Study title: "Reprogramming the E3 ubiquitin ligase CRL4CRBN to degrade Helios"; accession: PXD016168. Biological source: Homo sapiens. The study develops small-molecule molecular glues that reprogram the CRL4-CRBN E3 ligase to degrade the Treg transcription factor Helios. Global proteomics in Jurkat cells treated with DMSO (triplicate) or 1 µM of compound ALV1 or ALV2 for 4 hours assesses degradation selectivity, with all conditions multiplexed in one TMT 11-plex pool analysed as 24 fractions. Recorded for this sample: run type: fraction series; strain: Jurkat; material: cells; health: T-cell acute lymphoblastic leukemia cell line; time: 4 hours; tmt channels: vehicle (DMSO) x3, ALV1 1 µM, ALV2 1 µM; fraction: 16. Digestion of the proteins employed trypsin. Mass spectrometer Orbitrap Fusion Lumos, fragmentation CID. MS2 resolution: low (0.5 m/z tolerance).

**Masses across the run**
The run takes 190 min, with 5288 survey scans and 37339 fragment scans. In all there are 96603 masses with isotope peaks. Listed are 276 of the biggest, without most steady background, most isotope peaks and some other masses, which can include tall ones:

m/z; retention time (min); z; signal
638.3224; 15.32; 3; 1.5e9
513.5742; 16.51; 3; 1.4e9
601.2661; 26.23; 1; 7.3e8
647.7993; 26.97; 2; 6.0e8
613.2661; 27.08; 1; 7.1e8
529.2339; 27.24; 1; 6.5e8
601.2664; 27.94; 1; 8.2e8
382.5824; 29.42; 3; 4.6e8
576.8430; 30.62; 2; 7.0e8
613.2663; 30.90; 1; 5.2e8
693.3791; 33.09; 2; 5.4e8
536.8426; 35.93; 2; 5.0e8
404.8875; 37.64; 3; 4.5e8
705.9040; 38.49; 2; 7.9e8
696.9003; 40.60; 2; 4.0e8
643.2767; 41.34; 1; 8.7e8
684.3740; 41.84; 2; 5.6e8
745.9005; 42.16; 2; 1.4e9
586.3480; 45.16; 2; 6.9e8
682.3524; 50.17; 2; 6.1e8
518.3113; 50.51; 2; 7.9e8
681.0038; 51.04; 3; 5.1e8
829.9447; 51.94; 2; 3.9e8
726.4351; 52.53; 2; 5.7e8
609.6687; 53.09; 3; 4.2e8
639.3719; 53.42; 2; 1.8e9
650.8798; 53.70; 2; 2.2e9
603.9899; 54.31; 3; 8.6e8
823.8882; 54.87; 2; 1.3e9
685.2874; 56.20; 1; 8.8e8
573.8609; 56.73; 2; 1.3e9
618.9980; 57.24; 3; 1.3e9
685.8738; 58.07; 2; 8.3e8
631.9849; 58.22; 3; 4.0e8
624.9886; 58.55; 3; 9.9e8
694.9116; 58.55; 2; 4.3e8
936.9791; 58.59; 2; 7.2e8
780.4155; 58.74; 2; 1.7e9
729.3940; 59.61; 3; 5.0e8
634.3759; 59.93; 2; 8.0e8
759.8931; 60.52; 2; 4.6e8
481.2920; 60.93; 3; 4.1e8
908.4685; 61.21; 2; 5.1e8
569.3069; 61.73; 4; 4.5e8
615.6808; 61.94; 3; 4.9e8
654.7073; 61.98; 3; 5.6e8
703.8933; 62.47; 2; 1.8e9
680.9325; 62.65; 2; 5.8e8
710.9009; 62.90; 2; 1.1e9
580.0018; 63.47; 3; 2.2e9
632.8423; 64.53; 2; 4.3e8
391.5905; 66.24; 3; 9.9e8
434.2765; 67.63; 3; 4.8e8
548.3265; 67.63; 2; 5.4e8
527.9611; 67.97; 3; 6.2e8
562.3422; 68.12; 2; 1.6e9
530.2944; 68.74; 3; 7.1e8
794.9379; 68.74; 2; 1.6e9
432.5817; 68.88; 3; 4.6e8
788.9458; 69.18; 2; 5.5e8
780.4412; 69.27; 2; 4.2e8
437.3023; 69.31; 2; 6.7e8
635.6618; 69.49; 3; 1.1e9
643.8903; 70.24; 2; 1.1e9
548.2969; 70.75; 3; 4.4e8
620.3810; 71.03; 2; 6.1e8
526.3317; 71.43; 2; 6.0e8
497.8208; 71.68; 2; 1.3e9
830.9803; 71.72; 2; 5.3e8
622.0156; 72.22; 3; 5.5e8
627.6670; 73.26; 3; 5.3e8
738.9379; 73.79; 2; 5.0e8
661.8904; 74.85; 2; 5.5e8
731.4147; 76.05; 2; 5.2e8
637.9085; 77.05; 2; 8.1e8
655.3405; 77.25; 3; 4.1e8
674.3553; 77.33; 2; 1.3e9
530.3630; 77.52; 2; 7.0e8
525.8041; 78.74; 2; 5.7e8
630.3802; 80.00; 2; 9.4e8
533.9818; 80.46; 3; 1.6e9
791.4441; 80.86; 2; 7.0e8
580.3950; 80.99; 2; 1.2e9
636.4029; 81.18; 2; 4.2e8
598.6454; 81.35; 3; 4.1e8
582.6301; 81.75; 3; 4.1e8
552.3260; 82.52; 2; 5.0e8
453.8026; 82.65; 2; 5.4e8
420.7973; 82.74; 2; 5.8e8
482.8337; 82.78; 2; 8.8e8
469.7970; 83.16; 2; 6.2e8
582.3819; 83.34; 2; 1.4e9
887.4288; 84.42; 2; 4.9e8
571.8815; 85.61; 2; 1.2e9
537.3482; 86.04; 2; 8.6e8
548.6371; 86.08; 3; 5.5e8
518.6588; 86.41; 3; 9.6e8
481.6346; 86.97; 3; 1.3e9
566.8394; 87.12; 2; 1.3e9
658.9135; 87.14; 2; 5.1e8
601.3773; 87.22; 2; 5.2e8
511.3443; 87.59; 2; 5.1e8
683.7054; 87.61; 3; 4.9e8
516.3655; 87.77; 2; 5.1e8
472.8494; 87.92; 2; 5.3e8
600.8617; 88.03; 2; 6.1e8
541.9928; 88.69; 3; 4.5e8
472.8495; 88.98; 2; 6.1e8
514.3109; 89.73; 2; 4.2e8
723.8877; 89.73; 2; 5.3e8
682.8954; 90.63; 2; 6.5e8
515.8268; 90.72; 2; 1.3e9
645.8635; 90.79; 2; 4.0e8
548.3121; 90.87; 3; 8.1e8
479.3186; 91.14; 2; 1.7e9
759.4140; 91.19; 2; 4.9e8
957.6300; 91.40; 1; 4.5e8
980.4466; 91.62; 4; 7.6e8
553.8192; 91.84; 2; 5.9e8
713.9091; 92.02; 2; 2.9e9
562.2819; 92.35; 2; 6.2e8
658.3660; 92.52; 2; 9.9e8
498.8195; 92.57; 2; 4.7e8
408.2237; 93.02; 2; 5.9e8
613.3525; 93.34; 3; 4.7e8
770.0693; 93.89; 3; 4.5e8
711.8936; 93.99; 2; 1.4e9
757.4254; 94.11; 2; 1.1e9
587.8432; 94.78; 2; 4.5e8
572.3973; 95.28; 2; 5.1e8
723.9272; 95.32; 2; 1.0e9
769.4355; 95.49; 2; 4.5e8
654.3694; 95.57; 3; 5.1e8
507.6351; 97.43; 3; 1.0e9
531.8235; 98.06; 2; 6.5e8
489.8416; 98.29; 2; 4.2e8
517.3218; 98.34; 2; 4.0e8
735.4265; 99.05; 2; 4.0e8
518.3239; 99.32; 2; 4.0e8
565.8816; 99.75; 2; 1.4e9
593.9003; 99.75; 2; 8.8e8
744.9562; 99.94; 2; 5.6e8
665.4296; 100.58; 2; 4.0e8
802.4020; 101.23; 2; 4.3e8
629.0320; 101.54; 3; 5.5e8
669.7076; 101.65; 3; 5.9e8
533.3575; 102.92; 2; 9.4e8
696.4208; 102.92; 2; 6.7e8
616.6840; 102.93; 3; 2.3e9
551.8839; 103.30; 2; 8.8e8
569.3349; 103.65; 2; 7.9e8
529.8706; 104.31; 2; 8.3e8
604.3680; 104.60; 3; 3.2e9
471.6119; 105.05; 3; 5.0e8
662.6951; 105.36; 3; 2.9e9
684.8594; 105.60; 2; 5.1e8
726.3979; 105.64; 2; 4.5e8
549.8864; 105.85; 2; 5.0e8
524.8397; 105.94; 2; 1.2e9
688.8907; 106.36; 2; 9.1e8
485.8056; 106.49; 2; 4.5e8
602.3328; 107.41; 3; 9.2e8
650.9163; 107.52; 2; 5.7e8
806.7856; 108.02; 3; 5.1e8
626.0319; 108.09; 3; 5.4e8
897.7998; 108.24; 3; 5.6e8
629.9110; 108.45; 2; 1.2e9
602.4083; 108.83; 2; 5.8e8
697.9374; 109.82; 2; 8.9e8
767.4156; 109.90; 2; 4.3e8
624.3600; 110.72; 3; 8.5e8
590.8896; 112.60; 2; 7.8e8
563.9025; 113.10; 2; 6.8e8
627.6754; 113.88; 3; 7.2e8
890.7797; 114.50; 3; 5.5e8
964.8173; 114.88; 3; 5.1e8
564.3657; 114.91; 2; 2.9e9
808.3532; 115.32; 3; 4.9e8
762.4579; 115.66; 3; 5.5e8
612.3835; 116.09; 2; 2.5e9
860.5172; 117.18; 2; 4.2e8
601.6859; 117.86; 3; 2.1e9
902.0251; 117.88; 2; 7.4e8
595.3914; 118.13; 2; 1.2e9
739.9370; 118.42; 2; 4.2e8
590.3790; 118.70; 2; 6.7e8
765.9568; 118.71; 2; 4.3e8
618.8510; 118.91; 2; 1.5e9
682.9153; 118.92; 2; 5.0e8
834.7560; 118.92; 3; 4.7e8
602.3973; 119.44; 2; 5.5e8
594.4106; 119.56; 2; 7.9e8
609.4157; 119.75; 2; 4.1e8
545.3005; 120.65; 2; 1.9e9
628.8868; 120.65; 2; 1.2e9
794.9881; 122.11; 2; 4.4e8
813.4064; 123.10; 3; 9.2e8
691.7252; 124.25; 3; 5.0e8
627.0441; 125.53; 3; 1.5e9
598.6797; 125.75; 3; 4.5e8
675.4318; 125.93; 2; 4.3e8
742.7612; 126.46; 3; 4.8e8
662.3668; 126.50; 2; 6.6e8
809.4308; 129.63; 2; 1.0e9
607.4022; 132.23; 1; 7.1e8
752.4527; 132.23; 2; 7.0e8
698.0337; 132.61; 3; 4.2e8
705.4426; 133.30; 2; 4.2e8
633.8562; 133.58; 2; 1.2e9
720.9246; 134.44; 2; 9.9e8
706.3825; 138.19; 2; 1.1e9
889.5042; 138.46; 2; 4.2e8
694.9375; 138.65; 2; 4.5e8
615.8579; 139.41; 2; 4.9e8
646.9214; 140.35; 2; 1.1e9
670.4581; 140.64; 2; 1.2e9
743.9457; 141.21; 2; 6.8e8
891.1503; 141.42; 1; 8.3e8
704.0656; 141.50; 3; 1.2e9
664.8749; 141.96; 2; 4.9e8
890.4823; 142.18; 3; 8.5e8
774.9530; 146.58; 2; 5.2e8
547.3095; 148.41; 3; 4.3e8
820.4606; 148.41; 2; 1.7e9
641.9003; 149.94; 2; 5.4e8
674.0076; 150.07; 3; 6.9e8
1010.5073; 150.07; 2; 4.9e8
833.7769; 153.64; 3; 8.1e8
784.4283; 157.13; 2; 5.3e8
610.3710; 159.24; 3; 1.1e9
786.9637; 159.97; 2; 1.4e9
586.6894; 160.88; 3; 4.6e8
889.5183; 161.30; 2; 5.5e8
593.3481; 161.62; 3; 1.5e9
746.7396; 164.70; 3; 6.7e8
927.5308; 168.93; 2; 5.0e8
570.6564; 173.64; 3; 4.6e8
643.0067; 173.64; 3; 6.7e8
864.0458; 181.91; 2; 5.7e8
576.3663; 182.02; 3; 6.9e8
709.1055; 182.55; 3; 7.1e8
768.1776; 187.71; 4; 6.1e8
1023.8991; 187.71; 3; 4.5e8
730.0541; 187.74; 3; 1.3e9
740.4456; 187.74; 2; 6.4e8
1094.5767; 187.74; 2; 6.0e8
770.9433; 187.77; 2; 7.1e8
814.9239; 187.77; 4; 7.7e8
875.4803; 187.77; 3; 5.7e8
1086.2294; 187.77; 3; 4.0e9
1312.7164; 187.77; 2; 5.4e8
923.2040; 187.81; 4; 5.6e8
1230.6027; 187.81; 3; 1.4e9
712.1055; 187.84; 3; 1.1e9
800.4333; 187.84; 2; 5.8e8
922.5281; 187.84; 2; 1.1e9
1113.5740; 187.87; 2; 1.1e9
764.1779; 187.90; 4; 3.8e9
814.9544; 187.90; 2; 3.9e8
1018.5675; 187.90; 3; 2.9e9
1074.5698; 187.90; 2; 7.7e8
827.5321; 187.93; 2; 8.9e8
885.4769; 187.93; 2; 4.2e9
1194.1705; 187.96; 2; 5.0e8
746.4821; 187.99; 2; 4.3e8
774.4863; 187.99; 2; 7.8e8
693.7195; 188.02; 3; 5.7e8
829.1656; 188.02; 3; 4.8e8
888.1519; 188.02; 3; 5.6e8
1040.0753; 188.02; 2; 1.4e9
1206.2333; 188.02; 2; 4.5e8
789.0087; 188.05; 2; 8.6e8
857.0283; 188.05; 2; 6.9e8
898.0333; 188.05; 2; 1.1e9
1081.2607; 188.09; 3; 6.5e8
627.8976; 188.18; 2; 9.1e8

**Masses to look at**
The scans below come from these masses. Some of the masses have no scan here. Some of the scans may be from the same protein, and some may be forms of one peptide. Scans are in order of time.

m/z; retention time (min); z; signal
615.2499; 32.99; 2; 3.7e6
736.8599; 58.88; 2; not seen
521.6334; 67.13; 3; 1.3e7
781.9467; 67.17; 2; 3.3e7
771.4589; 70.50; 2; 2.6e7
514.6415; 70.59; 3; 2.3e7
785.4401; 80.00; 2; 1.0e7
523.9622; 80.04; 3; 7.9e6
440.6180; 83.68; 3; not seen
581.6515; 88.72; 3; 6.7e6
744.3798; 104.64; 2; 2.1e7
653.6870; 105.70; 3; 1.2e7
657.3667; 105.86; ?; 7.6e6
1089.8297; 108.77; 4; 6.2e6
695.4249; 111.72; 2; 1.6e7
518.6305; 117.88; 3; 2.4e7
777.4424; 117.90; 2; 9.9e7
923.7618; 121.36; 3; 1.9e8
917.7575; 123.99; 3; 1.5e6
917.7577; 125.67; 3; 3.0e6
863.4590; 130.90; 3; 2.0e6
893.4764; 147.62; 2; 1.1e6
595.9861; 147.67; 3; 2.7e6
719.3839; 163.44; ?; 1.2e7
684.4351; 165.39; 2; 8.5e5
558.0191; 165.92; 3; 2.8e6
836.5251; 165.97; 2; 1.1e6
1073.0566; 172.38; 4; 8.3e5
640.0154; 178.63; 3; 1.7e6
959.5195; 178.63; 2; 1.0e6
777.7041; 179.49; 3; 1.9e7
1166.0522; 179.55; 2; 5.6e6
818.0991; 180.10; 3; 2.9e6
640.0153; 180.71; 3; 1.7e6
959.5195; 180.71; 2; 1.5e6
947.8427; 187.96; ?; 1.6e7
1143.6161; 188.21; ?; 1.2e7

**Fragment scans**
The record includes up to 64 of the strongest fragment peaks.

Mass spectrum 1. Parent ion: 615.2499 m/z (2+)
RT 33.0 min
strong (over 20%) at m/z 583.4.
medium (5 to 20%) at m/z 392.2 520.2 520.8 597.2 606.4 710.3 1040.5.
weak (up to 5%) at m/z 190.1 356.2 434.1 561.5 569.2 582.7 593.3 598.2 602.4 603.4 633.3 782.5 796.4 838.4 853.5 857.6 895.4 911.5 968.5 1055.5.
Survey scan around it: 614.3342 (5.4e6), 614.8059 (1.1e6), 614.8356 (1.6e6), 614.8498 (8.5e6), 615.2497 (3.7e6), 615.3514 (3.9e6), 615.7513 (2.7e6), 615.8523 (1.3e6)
Best match: [Acetyl]-M[Oxidation]EDYLQGC[Carbamidomethyl]R
Est. probability: 0.99
Alternatives: none
Assignments:
mz,ion
392.2,y3
710.3,b5
597.2,b4
520.2,y4
1040.5,y8
606.4,parent-H2O(2+)
520.8,y8(2+)
633.3,y5
796.4,y6
911.5,y7
838.4,b6
1055.5,b8
434.1,b3
598.2,b4 iso1
190.1,b1
895.4,b7

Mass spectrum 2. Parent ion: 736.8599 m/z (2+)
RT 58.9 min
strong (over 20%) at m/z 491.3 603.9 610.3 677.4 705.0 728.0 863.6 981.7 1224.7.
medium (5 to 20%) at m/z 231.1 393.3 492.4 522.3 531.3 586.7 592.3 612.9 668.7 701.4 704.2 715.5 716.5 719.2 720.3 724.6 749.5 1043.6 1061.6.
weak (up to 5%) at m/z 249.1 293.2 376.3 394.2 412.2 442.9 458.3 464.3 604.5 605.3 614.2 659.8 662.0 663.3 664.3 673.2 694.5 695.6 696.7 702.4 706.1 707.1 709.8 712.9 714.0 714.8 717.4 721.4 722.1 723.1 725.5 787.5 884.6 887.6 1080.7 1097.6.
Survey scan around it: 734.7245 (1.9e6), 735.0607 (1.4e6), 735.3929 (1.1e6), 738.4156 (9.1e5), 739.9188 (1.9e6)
Best match: [TMT6plex]-EVQYNPTYET
Est. probability: 0.99
Alternatives: none
Assignments:
mz,ion
728.0,parent-H2O(2+)
863.6,b5
1224.7,b8
610.3,y5
1061.6,b7
749.5,b4
724.6,y6
1043.6,b7-H2O
231.1,y2-H2O
249.1,y2
725.5,y6 iso1
887.6,y7
458.3,b2
412.2,y3
1097.6,y9-NH3

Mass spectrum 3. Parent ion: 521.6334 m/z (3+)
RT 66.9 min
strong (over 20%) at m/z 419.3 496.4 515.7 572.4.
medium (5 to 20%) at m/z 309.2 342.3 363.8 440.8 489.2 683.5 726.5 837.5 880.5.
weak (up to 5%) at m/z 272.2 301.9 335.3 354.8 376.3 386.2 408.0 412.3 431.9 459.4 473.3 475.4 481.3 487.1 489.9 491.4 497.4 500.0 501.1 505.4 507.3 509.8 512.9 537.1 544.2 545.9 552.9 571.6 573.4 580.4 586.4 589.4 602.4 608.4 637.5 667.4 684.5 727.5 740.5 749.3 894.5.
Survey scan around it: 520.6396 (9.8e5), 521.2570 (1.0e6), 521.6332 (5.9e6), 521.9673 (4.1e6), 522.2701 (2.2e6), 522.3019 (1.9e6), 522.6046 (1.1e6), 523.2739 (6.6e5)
Best match: [TMT6plex]-TGALPGPGPLSNPR
Est. probability: 0.99
Alternatives: none
Assignments:
mz,ion
496.4,y10(2+)
572.4,b4
419.3,y8(2+)
515.7,parent-H2O(3+)
726.5,b6
683.5,y6
342.3,y6(2+)
440.8,b8(2+)
837.5,y8
880.5,b8
431.9,b8-H2O(2+)
473.3,y4
573.4,b4 iso1
894.5,y9
386.2,y3
589.4,b11(2+)
740.5,y7
459.4,b3
412.3,b7(2+)
684.5,y6 iso1
727.5,b6 iso1

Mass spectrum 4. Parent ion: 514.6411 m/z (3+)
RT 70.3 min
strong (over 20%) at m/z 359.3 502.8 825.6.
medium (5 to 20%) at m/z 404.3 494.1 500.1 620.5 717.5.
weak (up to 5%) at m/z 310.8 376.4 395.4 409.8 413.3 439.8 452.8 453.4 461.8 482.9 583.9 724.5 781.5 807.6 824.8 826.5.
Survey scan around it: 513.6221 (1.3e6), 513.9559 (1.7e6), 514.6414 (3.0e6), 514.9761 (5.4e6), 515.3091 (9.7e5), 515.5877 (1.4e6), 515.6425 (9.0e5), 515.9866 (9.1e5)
Best match: [TMT6plex]-QPPATTPPFK[TMT6plex]
Est. probability: 0.90
Alternatives: none
Assignments:
mz,ion
359.3,y4(2+) or y1-NH3
825.6,b6
404.3,b6-H2O(2+)
717.5,y4
620.5,y3
826.5,b6 iso1
452.8,b7-H2O(2+)
409.8,y5(2+)
807.6,b6-H2O
724.5,b5

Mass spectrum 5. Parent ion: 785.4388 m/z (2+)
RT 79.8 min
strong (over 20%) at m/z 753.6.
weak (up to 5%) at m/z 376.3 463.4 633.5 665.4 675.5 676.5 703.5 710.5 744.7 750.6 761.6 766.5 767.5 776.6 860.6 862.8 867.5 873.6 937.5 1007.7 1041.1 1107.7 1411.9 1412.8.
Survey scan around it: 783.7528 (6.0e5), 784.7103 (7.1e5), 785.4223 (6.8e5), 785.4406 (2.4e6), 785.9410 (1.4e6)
Best match: [TMT6plex]-GM[Oxidation]EFVQGLSK[TMT6plex]
Est. probability: 0.90
Alternatives: none
Assignments:
mz,ion
761.6,y5
776.6,parent-H2O(2+)
463.4,y2
710.5,b4
633.5,y4
376.3,y1
1107.7,b8
937.5,b6

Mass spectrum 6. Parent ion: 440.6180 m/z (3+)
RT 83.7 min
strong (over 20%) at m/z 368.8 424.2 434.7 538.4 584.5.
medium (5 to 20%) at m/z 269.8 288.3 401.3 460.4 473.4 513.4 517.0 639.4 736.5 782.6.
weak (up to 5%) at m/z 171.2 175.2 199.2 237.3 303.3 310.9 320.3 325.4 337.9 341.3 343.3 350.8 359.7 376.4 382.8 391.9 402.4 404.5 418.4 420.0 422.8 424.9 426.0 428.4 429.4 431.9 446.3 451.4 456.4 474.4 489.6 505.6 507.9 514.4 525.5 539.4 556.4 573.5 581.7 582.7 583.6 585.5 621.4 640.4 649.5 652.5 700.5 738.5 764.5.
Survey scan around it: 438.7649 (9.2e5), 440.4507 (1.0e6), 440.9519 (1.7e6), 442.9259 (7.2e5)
Best match: [TMT6plex]-LLGAPTHILR
Est. probability: 0.99
Alternatives: none
Assignments:
mz,ion
434.7,parent-H2O(3+)
584.5,b4
368.8,y6(2+)
424.2,y8-NH3(2+) or y8-H2O(2+)
538.4,y4
401.3,y3
269.8,y4(2+) or y7(3+)
513.4,b3
639.4,y5
782.6,b6
460.4,b7(2+)
736.5,y6
288.3,y2
517.0,b8(2+)
585.5,b4 iso1
573.5,b9(2+)
391.9,b6(2+)
764.5,b6-H2O
428.4,a2
175.2,y1
404.5,y7(2+)
402.4,y3 iso1
539.4,y4 iso1
456.4,b2
320.3,y5(2+)
514.4,b3 iso1
640.4,y5 iso1

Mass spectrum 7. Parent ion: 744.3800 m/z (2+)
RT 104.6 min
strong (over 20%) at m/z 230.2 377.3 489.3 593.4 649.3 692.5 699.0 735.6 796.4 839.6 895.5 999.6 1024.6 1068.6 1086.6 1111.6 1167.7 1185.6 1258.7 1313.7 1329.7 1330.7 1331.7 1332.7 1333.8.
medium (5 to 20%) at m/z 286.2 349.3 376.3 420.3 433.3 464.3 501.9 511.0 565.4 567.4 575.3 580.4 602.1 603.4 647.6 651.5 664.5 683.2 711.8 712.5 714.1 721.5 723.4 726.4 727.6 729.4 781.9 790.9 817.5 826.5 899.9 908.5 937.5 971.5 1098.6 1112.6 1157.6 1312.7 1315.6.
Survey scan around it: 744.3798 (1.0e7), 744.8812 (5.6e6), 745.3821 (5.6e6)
Best match: [TMT6plex]-FSEVFC[Carbamidomethyl]SVQR
Est. probability: 0.99
Alternatives: none
Assignments:
mz,ion
1111.6,y9
692.5,b4
593.4,b3
895.5,y7
735.6,parent-H2O(2+)
796.4,y6
839.6,b5
1313.7,b9
1086.6,b7
999.6,b6
377.3,b1
1167.7,b8-H2O
1185.6,b8
1024.6,y8
489.3,y4
649.3,y5
1068.6,b7-H2O
349.3,a1
565.4,a3
464.3,b2
286.2,y2-NH3
1112.6,y9 iso1
971.5,a6
664.5,a4
575.3,b3-H2O
1157.6,a8

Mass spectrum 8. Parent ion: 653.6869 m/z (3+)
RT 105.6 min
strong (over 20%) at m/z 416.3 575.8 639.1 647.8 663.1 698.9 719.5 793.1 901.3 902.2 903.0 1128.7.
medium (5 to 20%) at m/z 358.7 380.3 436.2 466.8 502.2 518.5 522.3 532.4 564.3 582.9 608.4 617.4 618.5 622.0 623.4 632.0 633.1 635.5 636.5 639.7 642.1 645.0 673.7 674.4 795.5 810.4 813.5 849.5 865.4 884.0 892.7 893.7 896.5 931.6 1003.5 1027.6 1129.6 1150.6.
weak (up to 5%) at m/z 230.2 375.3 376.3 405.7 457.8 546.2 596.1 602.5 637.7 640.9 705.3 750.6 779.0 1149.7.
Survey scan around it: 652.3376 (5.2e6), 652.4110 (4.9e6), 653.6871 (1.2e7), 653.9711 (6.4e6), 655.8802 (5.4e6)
Best match: [TMT6plex]-K[TMT6plex]EDTMTC[Carbamidomethyl]LFLSR
Est. probability: 0.99
Alternatives: none
Assignments:
mz,ion
416.3,b3(2+)
1128.7,y9
793.1,b9(2+)
663.1,b7(2+)
647.8,parent-H2O(3+)
719.5,b8(2+)
466.8,b4(2+)
813.5,b3-H2O
849.5,b10(2+)
582.9,b6(2+)
532.4,b5(2+)
896.5,y7
1129.6,y9 iso1
617.4,y5-H2O
358.7,b2(2+)
635.5,y5
1027.6,y8
795.5,y6
522.3,y4
884.0,b11-H2O(2+)
375.3,y3

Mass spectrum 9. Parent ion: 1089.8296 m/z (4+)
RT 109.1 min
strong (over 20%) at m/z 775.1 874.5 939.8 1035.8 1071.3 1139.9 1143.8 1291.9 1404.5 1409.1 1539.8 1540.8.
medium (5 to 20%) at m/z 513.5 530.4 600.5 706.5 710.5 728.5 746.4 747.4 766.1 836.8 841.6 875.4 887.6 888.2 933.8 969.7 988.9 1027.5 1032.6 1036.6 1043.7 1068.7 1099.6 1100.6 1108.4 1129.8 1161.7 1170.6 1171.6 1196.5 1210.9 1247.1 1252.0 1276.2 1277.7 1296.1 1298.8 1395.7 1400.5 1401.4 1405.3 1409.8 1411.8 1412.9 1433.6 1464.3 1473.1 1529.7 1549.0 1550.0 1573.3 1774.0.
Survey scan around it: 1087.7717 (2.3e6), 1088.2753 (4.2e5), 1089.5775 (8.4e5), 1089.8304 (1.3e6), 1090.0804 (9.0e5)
Best match: unidentified

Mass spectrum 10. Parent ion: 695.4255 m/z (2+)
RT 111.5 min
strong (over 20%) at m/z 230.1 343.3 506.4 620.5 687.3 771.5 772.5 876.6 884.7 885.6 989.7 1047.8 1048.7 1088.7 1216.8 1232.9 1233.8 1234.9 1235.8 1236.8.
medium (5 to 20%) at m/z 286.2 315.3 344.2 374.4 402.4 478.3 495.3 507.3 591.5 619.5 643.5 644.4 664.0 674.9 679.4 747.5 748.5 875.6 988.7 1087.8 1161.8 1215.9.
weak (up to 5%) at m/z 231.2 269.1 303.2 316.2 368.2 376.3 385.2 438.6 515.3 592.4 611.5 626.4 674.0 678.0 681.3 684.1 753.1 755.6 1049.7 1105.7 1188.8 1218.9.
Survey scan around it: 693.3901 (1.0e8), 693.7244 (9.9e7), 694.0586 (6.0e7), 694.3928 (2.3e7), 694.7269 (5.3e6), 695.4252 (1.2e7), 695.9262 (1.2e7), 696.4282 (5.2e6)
Best match: [TMT6plex]-LYIQQIVQR
Est. probability: 0.99
Alternatives: none
Assignments:
mz,ion
506.4,b2
1047.8,y8
343.3,b1
884.7,y7
771.5,y6
619.5,b3
875.6,b5
988.7,b6
747.5,b4
315.3,a1
1087.8,b7
643.5,y5
286.2,y2-NH3
478.3,a2
1215.9,b8
402.4,y3
591.5,a3
626.4,y5-NH3
385.2,y3-NH3
303.2,y2

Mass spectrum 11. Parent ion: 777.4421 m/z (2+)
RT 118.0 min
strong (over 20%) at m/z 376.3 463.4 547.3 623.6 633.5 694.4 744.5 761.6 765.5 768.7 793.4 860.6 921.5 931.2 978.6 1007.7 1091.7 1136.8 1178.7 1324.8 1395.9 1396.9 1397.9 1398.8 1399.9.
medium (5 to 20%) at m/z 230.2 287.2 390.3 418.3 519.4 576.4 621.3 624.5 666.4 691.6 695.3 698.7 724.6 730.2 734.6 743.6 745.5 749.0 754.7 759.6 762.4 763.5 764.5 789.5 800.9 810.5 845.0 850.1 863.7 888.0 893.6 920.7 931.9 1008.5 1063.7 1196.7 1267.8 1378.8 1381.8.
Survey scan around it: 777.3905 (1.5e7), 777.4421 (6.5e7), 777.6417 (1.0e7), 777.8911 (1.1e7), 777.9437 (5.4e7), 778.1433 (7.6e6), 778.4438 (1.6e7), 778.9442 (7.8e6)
Relative to scan 5, this peptide measures about 15.99 Da lighter. The peaks in common include that scan's y1, y2, y4 and y5. Shifted by that mass: scan 5's b4 to 694.4, b6 to 921.5, b8 to 1091.7.
Best match: [TMT6plex]-GMEFVQGLSK[TMT6plex]
Est. probability: 0.99
Alternatives: none
Assignments:
mz,ion
633.5,y4
921.5,b6
694.4,b4
1007.7,y7
547.3,b3
761.6,y5
793.4,b5
463.4,y2
768.7,parent-H2O(2+)
1091.7,b8
860.6,y6
744.5,y5-NH3
978.6,b7
1136.8,y8
1178.7,b9
765.5,a5
376.3,y1
418.3,b2
519.4,a3
745.5,y5-NH3 iso1
576.4,y3
743.6,y5-H2O
1267.8,y9
666.4,a4
287.2,b1
390.3,a2
762.4,y5 iso1
695.3,b4 iso1
1008.5,y7 iso1

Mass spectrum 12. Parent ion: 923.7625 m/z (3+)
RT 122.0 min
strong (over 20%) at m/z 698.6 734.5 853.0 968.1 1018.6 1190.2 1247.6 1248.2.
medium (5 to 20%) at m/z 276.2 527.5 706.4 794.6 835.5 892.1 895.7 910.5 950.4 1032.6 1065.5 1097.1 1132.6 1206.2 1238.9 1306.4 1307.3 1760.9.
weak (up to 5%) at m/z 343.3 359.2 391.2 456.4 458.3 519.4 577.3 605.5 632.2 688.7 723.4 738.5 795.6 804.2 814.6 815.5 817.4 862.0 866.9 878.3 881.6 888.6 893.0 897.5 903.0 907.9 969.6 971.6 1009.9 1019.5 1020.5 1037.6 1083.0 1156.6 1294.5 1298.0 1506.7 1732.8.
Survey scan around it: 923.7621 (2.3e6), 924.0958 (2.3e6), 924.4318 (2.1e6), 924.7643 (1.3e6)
Best match: [TMT6plex]-EVFEFRPELVNDDDEEADDTR
Est. probability: 0.99
Alternatives: none
Assignments:
mz,ion
1247.6,b19(2+)
853.0,b12(2+)
1018.6,y17(2+)
968.1,b14(2+)
1190.2,b18(2+)
734.5,b4
910.5,b13(2+)
1097.1,b16(2+)
1065.5,y9
1238.9,b19-H2O(2+)
276.2,y2
835.5,y7
950.4,y8
1032.6,b15(2+)
1132.6,b17(2+)
1206.2,y20(2+)
577.3,y5
1020.5,b6-NH3
519.4,b6(2+)
1156.6,y19(2+)
458.3,b2
1506.7,y13
359.2,b1
1083.0,y18(2+)
605.5,b3
738.5,b10(2+)
1037.6,b6
866.9,y15(2+)
1732.8,y15
817.4,y7-H2O
391.2,y3
1294.5,y11
881.6,b5

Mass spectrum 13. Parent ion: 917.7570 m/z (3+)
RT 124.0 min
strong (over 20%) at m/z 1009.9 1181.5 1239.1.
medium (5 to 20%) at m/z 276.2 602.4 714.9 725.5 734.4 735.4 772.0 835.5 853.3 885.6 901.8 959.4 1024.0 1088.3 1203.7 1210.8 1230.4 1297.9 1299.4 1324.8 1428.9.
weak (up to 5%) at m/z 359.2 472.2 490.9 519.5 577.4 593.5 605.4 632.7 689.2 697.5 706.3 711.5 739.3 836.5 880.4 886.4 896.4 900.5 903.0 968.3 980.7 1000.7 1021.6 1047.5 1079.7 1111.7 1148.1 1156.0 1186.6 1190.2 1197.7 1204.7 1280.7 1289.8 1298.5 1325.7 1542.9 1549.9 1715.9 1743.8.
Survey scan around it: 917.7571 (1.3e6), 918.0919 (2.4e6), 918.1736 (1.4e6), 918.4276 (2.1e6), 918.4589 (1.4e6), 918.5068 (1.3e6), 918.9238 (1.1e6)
Relative to scan 12, the neutral mass is about 18.02 Da lighter. The peaks in common include scan 12's b1, b3, b4, b6(2+), b12(2+), y2 and y7. Moved by the same mass, divided by the ion's charge: that scan's b14(2+) to 959.4, b16(2+) to 1088.3, b18(2+) to 1181.5, y9 to 1047.5, y17(2+) to 1009.9.
Best match: [TMT6plex]-EVFEFRPELVNDD[Dehydrated]DEEADDTR
Est. probability: 0.60
Alternatives: [TMT6plex]-EVFEFRPELVNDDD[Dehydrated]EEADDTR (0.20); [TMT6plex]-EVFEFRPELVND[Dehydrated]DDEEADDTR (0.05)
Assignments (top candidate):
mz,ion
1009.9,y17(2+)
1181.5,b18(2+)
959.4,b14(2+)
734.4,b4
853.3,b12(2+)
1088.3,b16(2+)
276.2,y2
735.4,b4 iso1
835.5,y7
706.3,y6
605.4,b3
519.5,b6(2+)
1047.5,y9
836.5,y7 iso1
359.2,b1

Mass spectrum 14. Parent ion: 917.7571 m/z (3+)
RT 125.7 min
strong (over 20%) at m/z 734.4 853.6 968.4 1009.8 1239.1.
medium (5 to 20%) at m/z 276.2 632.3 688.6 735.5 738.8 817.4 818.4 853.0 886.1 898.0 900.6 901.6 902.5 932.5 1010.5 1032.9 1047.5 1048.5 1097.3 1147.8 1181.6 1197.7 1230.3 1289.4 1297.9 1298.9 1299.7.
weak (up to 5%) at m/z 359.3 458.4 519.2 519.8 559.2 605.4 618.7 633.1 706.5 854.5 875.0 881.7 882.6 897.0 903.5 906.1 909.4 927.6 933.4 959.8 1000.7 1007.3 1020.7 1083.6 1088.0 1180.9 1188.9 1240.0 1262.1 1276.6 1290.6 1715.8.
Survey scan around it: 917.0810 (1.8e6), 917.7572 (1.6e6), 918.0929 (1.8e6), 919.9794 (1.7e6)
Best match: [TMT6plex]-EVFEFRPELVNDDDEEAD[Dehydrated]DTR
Est. probability: 0.45
Alternatives: [TMT6plex]-EVFEFRPELVNDDDEEADD[Dehydrated]TR (0.15); [TMT6plex]-EVFEFRPELVNDD[Dehydrated]DEEADDTR (0.15); [TMT6plex]-EVFEFRPELVNDDDEE[Dehydrated]ADDTR (0.05); none of these (0.20)
Assignments (top candidate):
mz,ion
1009.8,y17(2+)
968.4,b14(2+)
734.4,b4
1047.5,y9
853.0,b12(2+)
817.4,y7
1097.3,b16(2+)
1032.9,b15(2+)
276.2,y2
738.8,b10(2+)
735.5,b4 iso1
1048.5,y9 iso1
932.5,y8
818.4,y7 iso1
1147.8,y19(2+)
632.3,b8(2+)
559.2,y5
359.3,b1
1000.7,y17-H2O(2+)
605.4,b3
881.7,b5
933.4,y8 iso1
1276.6,y11
706.5,a4
1020.7,b6-NH3
458.4,b2

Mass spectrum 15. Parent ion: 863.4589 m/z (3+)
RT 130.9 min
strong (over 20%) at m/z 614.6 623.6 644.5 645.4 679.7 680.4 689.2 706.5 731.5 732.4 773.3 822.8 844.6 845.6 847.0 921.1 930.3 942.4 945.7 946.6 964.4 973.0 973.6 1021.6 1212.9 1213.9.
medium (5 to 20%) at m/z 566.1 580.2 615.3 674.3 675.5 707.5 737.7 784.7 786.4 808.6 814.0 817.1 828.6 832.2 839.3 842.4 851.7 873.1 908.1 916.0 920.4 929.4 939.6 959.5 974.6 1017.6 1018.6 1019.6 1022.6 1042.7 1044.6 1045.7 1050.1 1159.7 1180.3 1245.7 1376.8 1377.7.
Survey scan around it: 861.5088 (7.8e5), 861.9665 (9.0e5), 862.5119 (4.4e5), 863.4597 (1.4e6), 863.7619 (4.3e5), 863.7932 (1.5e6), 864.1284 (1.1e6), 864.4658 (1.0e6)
Best match: [TMT6plex]-YIAEPSMHSMPAVTLSPNGK[TMT6plex]
Est. probability: 0.99
Alternatives: none
Assignments:
mz,ion
644.5,y4
1212.9,y10
623.6,b9(2+)
822.8,b13(2+)
731.5,y5
1213.9,y10 iso1
689.2,b10(2+)
773.3,b12(2+)
945.7,y7
645.4,y4 iso1
1021.6,b7 or b17(2+)
732.4,y5 iso1
706.5,b4
844.6,y6
973.0,b16(2+)
1376.8,b10
1377.7,b10 iso1
1044.6,y8
580.2,b8(2+)
929.4,b15(2+)
784.7,y13(2+)
737.7,b11(2+)
873.1,b14(2+)
1045.7,y8 iso1
707.5,b4 iso1
1245.7,b9

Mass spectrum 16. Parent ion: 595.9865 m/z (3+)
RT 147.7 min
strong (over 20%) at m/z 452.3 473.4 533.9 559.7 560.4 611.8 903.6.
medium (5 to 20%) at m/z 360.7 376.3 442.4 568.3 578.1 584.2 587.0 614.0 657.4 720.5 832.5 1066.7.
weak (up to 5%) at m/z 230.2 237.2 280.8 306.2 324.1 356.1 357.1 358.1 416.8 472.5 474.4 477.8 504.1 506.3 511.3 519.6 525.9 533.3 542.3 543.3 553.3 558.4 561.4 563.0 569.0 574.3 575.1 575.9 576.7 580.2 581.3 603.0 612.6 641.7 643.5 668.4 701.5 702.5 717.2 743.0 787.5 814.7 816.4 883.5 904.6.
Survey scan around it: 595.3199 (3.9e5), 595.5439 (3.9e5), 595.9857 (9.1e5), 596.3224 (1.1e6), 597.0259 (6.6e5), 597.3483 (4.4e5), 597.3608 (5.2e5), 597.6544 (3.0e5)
Best match: [TMT6plex]-TWIAMAYC[Carbamidomethyl]SPK[TMT6plex]
Est. probability: 0.99
Alternatives: none
Assignments:
mz,ion
473.4,y2
560.4,y3
533.9,b7(2+)
903.6,b6
452.3,b6(2+)
657.4,b9(2+)
720.5,y4
614.0,b8(2+)
832.5,b5
376.3,y1
1066.7,b7
442.4,y5(2+)
360.7,y4(2+)
416.8,b5(2+)
883.5,y5
701.5,b4
561.4,y3 iso1
904.6,b6 iso1
477.8,y6(2+)
474.4,y2 iso1

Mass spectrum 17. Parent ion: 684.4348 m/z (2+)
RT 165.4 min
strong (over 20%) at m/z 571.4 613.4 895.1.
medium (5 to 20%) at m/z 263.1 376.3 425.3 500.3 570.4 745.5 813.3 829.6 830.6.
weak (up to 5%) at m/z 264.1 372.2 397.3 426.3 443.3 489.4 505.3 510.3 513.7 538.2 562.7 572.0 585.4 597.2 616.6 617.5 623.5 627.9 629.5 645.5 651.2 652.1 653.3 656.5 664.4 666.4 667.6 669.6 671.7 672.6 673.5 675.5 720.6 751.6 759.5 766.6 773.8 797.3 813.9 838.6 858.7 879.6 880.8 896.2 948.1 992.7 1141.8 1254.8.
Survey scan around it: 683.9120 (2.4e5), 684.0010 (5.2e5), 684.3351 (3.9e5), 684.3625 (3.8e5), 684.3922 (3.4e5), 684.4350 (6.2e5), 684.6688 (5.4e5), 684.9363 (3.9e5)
Best match: IIPWIQQLK[TMT6plex]
Est. probability: 0.99
Alternatives: none
Assignments:
mz,ion
571.4,y7(2+)
376.3,y1
745.5,y4
1141.8,y7
627.9,y8(2+)
623.5,b5
675.5,parent-H2O(2+)
992.7,b8
489.4,y2
617.5,y3
858.7,y5

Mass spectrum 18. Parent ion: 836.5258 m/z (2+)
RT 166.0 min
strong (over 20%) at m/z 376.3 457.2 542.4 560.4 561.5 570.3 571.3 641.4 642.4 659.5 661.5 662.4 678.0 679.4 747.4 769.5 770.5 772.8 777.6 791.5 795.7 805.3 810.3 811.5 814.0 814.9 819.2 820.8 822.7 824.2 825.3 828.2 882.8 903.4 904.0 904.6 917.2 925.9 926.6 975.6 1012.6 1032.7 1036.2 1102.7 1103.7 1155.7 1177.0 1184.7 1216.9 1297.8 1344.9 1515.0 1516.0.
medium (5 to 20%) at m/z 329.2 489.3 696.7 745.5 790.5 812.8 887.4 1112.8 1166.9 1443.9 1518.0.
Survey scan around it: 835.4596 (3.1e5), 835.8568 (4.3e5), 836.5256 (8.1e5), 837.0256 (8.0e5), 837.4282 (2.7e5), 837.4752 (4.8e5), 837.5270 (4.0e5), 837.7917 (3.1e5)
Best match: [TMT6plex]-VQIAQLETALK[TMT6plex]
Est. probability: 0.99
Alternatives: none
Assignments:
mz,ion
560.4,y3
376.3,y1
457.2,b2
641.4,b4
1102.7,y8
570.3,b3
661.5,y4
769.5,b5
542.4,a3 or y3-H2O
561.5,y3 iso1
329.2,b1
489.3,y2
1112.8,b8
790.5,y5

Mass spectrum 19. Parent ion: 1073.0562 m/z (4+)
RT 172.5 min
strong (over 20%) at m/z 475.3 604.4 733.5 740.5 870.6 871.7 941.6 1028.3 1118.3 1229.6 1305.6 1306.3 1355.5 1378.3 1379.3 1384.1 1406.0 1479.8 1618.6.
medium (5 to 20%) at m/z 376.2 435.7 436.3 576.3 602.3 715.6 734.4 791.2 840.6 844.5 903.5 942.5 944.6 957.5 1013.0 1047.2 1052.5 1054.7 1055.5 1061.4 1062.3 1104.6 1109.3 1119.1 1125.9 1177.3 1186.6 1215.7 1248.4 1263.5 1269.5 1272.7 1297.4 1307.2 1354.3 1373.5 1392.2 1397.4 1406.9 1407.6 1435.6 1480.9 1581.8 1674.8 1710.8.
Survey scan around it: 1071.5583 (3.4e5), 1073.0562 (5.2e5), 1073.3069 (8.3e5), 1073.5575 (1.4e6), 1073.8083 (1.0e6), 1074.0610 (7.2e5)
Best match: [TMT6plex]-SWVNQMESQTGEASK[TMT6plex]LPYDVTPEQALAHEEVK[TMT6plex]
Est. probability: 0.99
Alternatives: none
Assignments:
mz,ion
1118.3,b16(2+)
1406.0,b21(2+)
1305.6,b19(2+) or b31(3+)
1355.5,b20(2+)
870.6,y5
1028.3,y16(2+)
733.5,y4
740.5,y11(2+)
941.6,y6
604.4,y3
475.3,a2 or y2
1479.8,y11
1618.6,b25(2+)
1104.6,b7
1109.3,b16-H2O(2+)
1054.7,y7
1480.9,y11 iso1
435.7,y5(2+)
840.6,y13(2+)
957.5,b6-H2O or y22(3+)
1435.6,y22(2+)
1263.5,y18(2+)
942.5,y6 iso1
844.5,b5
1055.5,y7 iso1
376.2,y1
1674.8,b26(2+)
1248.4,b18(2+)
602.3,b3
791.2,y12(2+)
1710.8,b27(2+)
734.4,y4 iso1

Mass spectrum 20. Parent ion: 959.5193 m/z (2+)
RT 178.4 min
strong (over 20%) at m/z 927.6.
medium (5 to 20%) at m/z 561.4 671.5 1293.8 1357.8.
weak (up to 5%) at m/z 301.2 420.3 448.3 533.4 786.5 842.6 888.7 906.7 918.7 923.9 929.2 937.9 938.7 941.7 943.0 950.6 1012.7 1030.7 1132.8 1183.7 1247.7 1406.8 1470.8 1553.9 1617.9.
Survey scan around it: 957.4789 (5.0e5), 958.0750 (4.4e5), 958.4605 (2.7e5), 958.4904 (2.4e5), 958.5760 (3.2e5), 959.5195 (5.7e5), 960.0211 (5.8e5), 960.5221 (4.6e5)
Best match: [TMT6plex]-AFLPTM[Oxidation]PEDLLAQAR
Est. probability: 0.90
Alternatives: none
Assignments:
mz,ion
1357.8,y12
561.4,b3
671.5,y6
448.3,b2
1247.7,b9
1012.7,y9
950.6,parent-H2O(2+)
906.7,b6
533.4,a3
301.2,b1
1132.8,b8

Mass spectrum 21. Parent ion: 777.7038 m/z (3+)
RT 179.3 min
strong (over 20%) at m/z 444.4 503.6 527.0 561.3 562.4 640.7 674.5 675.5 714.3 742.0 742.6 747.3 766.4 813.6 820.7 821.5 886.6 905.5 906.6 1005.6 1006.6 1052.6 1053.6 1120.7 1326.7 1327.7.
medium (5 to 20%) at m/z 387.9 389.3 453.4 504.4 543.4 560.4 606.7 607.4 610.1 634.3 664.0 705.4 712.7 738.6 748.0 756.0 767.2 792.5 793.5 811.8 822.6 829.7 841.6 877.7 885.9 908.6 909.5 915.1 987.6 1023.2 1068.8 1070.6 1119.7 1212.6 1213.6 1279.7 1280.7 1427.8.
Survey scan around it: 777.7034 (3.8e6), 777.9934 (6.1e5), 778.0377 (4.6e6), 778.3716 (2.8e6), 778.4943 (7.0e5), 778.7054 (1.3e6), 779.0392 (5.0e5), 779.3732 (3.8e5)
Best match: [TMT6plex]-DC[Carbamidomethyl]EASLFC[Carbamidomethyl]NPSFIGDTLR
Est. probability: 0.99
Alternatives: none
Assignments:
mz,ion
561.3,y5
820.7,b12-H2O(2+)
1005.6,y9
905.5,b6
503.6,y9(2+)
527.0,b7(2+)
714.3,y12(2+)
906.6,b6 iso1
674.5,y6
1052.6,b7
640.7,y11(2+)
821.5,y7
562.4,y5 iso1
1327.7,b9 iso1
1326.7,b9
675.5,y6 iso1
822.6,y7 iso1
705.4,b4
453.4,b6(2+)
1119.7,y10
792.5,b5
885.9,b13(2+)
712.7,b10(2+)
908.6,y8
504.4,y4
560.4,y10(2+)
829.7,b12(2+)
664.0,b9(2+)
1212.6,b8
1279.7,y11
756.0,b11(2+)
543.4,y5-H2O
793.5,b5 iso1
909.5,y8 iso1
987.6,y9-H2O
634.3,b3
389.3,y3

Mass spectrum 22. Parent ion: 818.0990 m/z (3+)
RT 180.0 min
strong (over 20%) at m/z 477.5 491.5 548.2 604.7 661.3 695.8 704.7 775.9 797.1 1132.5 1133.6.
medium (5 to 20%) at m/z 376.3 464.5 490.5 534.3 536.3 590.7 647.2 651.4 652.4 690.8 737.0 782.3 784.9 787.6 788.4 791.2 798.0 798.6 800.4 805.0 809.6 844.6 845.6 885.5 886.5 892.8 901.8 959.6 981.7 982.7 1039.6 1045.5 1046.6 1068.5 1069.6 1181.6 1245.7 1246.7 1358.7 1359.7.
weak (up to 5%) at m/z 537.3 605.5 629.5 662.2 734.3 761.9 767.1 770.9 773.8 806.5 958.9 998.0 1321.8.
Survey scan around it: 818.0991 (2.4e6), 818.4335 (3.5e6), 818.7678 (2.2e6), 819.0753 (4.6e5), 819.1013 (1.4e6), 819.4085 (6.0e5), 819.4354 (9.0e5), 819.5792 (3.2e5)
Best match: [TMT6plex]-LFPLSGHLLLSC[Carbamidomethyl]SM[Oxidation]DC[Carbamidomethyl]K[TMT6plex]
Est. probability: 0.99
Alternatives: none
Assignments:
mz,ion
604.7,b9(2+)
548.2,b8(2+)
491.5,b7(2+)
661.3,b10(2+)
1132.5,y7
1133.6,y7 iso1
704.7,b11(2+)
1045.5,y6
885.5,y5
1245.7,y8
844.6,b6
536.3,y2
1246.7,y8 iso1
886.5,y5 iso1
651.4,y3
1046.6,y6 iso1
784.9,b12(2+)
490.5,b2
981.7,b7
376.3,y1
845.6,b6 iso1
901.8,b14(2+)
1358.7,y9
798.6,y4
787.6,b5
805.0,y11(2+)
537.3,y2 iso1

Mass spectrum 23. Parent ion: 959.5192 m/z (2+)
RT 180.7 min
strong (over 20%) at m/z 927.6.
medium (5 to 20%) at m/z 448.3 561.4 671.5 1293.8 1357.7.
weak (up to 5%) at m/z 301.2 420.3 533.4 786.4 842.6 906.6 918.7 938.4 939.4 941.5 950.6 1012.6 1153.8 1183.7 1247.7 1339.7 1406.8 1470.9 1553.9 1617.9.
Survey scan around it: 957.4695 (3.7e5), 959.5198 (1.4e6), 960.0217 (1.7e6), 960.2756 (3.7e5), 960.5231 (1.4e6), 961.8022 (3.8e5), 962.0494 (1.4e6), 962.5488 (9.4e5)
The same precursor as scan 20, but 2 min later. Shared peaks include scan 20's b1, b2, b3, b6, b9, y6, y9 and y12.
Best match: [TMT6plex]-AFLPTM[Oxidation]PEDLLAQAR
Est. probability: 0.90
Alternatives: none
Assignments:
mz,ion
1357.7,y12
561.4,b3
448.3,b2
671.5,y6
1012.6,y9
1247.7,b9
950.6,parent-H2O(2+)
906.6,b6
533.4,a3
301.2,b1
1339.7,y12-H2O
420.3,a2

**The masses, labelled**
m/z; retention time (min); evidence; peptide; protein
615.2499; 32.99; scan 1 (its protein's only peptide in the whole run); [Acetyl]-M[Oxidation]EDYLQGC[Carbamidomethyl]R; PRUNE1 (rests on one peptide)
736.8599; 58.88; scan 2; [TMT6plex]-EVQYNPTYET; CDC40
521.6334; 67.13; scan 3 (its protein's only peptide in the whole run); [TMT6plex]-TGALPGPGPLSNPR; DERPC (rests on one peptide)
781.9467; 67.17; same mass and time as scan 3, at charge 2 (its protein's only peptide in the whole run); [TMT6plex]-TGALPGPGPLSNPR; DERPC (rests on one peptide)
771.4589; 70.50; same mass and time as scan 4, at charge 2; [TMT6plex]-QPPATTPPFK[TMT6plex]; RNF213
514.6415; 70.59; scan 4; [TMT6plex]-QPPATTPPFK[TMT6plex]; RNF213
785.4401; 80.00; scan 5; [TMT6plex]-GM[Oxidation]EFVQGLSK[TMT6plex]; RNF213
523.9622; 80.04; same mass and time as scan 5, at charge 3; [TMT6plex]-GM[Oxidation]EFVQGLSK[TMT6plex]; RNF213
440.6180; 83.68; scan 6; [TMT6plex]-LLGAPTHILR; MED14
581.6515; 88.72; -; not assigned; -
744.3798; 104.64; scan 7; [TMT6plex]-FSEVFC[Carbamidomethyl]SVQR; RNF213
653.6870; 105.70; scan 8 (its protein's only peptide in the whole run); [TMT6plex]-K[TMT6plex]EDTMTC[Carbamidomethyl]LFLSR; MORC2 (rests on one peptide)
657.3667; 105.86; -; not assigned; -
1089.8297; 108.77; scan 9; not assigned; -
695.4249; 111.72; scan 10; [TMT6plex]-LYIQQIVQR; RNF213
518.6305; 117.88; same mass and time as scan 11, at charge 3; [TMT6plex]-GMEFVQGLSK[TMT6plex]; RNF213
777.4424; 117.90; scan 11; [TMT6plex]-GMEFVQGLSK[TMT6plex]; RNF213
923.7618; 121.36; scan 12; [TMT6plex]-EVFEFRPELVNDDDEEADDTR; ZC3H15
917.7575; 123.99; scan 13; [TMT6plex]-EVFEFRPELVNDD[Dehydrated]DEEADDTR (site uncertain); ZC3H15
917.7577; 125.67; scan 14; [TMT6plex]-EVFEFRPELVNDDDEEAD[Dehydrated]DTR (only a guess); ZC3H15, if the peptide is right
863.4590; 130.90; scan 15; [TMT6plex]-YIAEPSMHSMPAVTLSPNGK[TMT6plex]; CDC40
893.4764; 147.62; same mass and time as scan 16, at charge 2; [TMT6plex]-TWIAMAYC[Carbamidomethyl]SPK[TMT6plex]; RNF213
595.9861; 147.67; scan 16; [TMT6plex]-TWIAMAYC[Carbamidomethyl]SPK[TMT6plex]; RNF213
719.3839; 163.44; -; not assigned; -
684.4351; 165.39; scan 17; IIPWIQQLK[TMT6plex]; MED14
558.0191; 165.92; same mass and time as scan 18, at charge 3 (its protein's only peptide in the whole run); [TMT6plex]-VQIAQLETALK[TMT6plex]; RPGRIP1L (rests on one peptide)
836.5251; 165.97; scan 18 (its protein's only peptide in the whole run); [TMT6plex]-VQIAQLETALK[TMT6plex]; RPGRIP1L (rests on one peptide)
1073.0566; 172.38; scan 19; [TMT6plex]-SWVNQMESQTGEASK[TMT6plex]LPYDVTPEQALAHEEVK[TMT6plex]; IQGAP1
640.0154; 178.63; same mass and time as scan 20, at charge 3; [TMT6plex]-AFLPTM[Oxidation]PEDLLAQAR; RNF213
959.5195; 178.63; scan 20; [TMT6plex]-AFLPTM[Oxidation]PEDLLAQAR; RNF213
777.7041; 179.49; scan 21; [TMT6plex]-DC[Carbamidomethyl]EASLFC[Carbamidomethyl]NPSFIGDTLR; RNF213
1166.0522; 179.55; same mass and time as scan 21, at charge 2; [TMT6plex]-DC[Carbamidomethyl]EASLFC[Carbamidomethyl]NPSFIGDTLR; RNF213
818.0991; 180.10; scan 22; [TMT6plex]-LFPLSGHLLLSC[Carbamidomethyl]SM[Oxidation]DC[Carbamidomethyl]K[TMT6plex]; CDC40
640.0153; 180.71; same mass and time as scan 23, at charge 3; [TMT6plex]-AFLPTM[Oxidation]PEDLLAQAR; RNF213
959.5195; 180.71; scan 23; [TMT6plex]-AFLPTM[Oxidation]PEDLLAQAR; RNF213
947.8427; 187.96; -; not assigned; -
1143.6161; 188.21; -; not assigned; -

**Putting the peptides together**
- Scans 2, 15 and 22: 3 peptides of Pre-mRNA-processing factor 17 (CDC40, O60508). These scans cover residues 78-87, 296-312 and 455-474 of its 579 residues.
- Scans 4, 5, 7, 10, 11, 16, 20, 21 and 23: 7 peptides of E3 ubiquitin-protein ligase RNF213 (RNF213, Q63HN8). These scans cover residues 298-307, 1609-1618, 1636-1646, 2228-2245, 2592-2600, 4288-4297 and 4478-4492 of its 5207 residues.
- Scans 6 and 17: 2 peptides of Mediator of RNA polymerase II transcription subunit 14 (MED14, O60244). These scans cover residues 489-497 and 1305-1314 of its 1454 residues.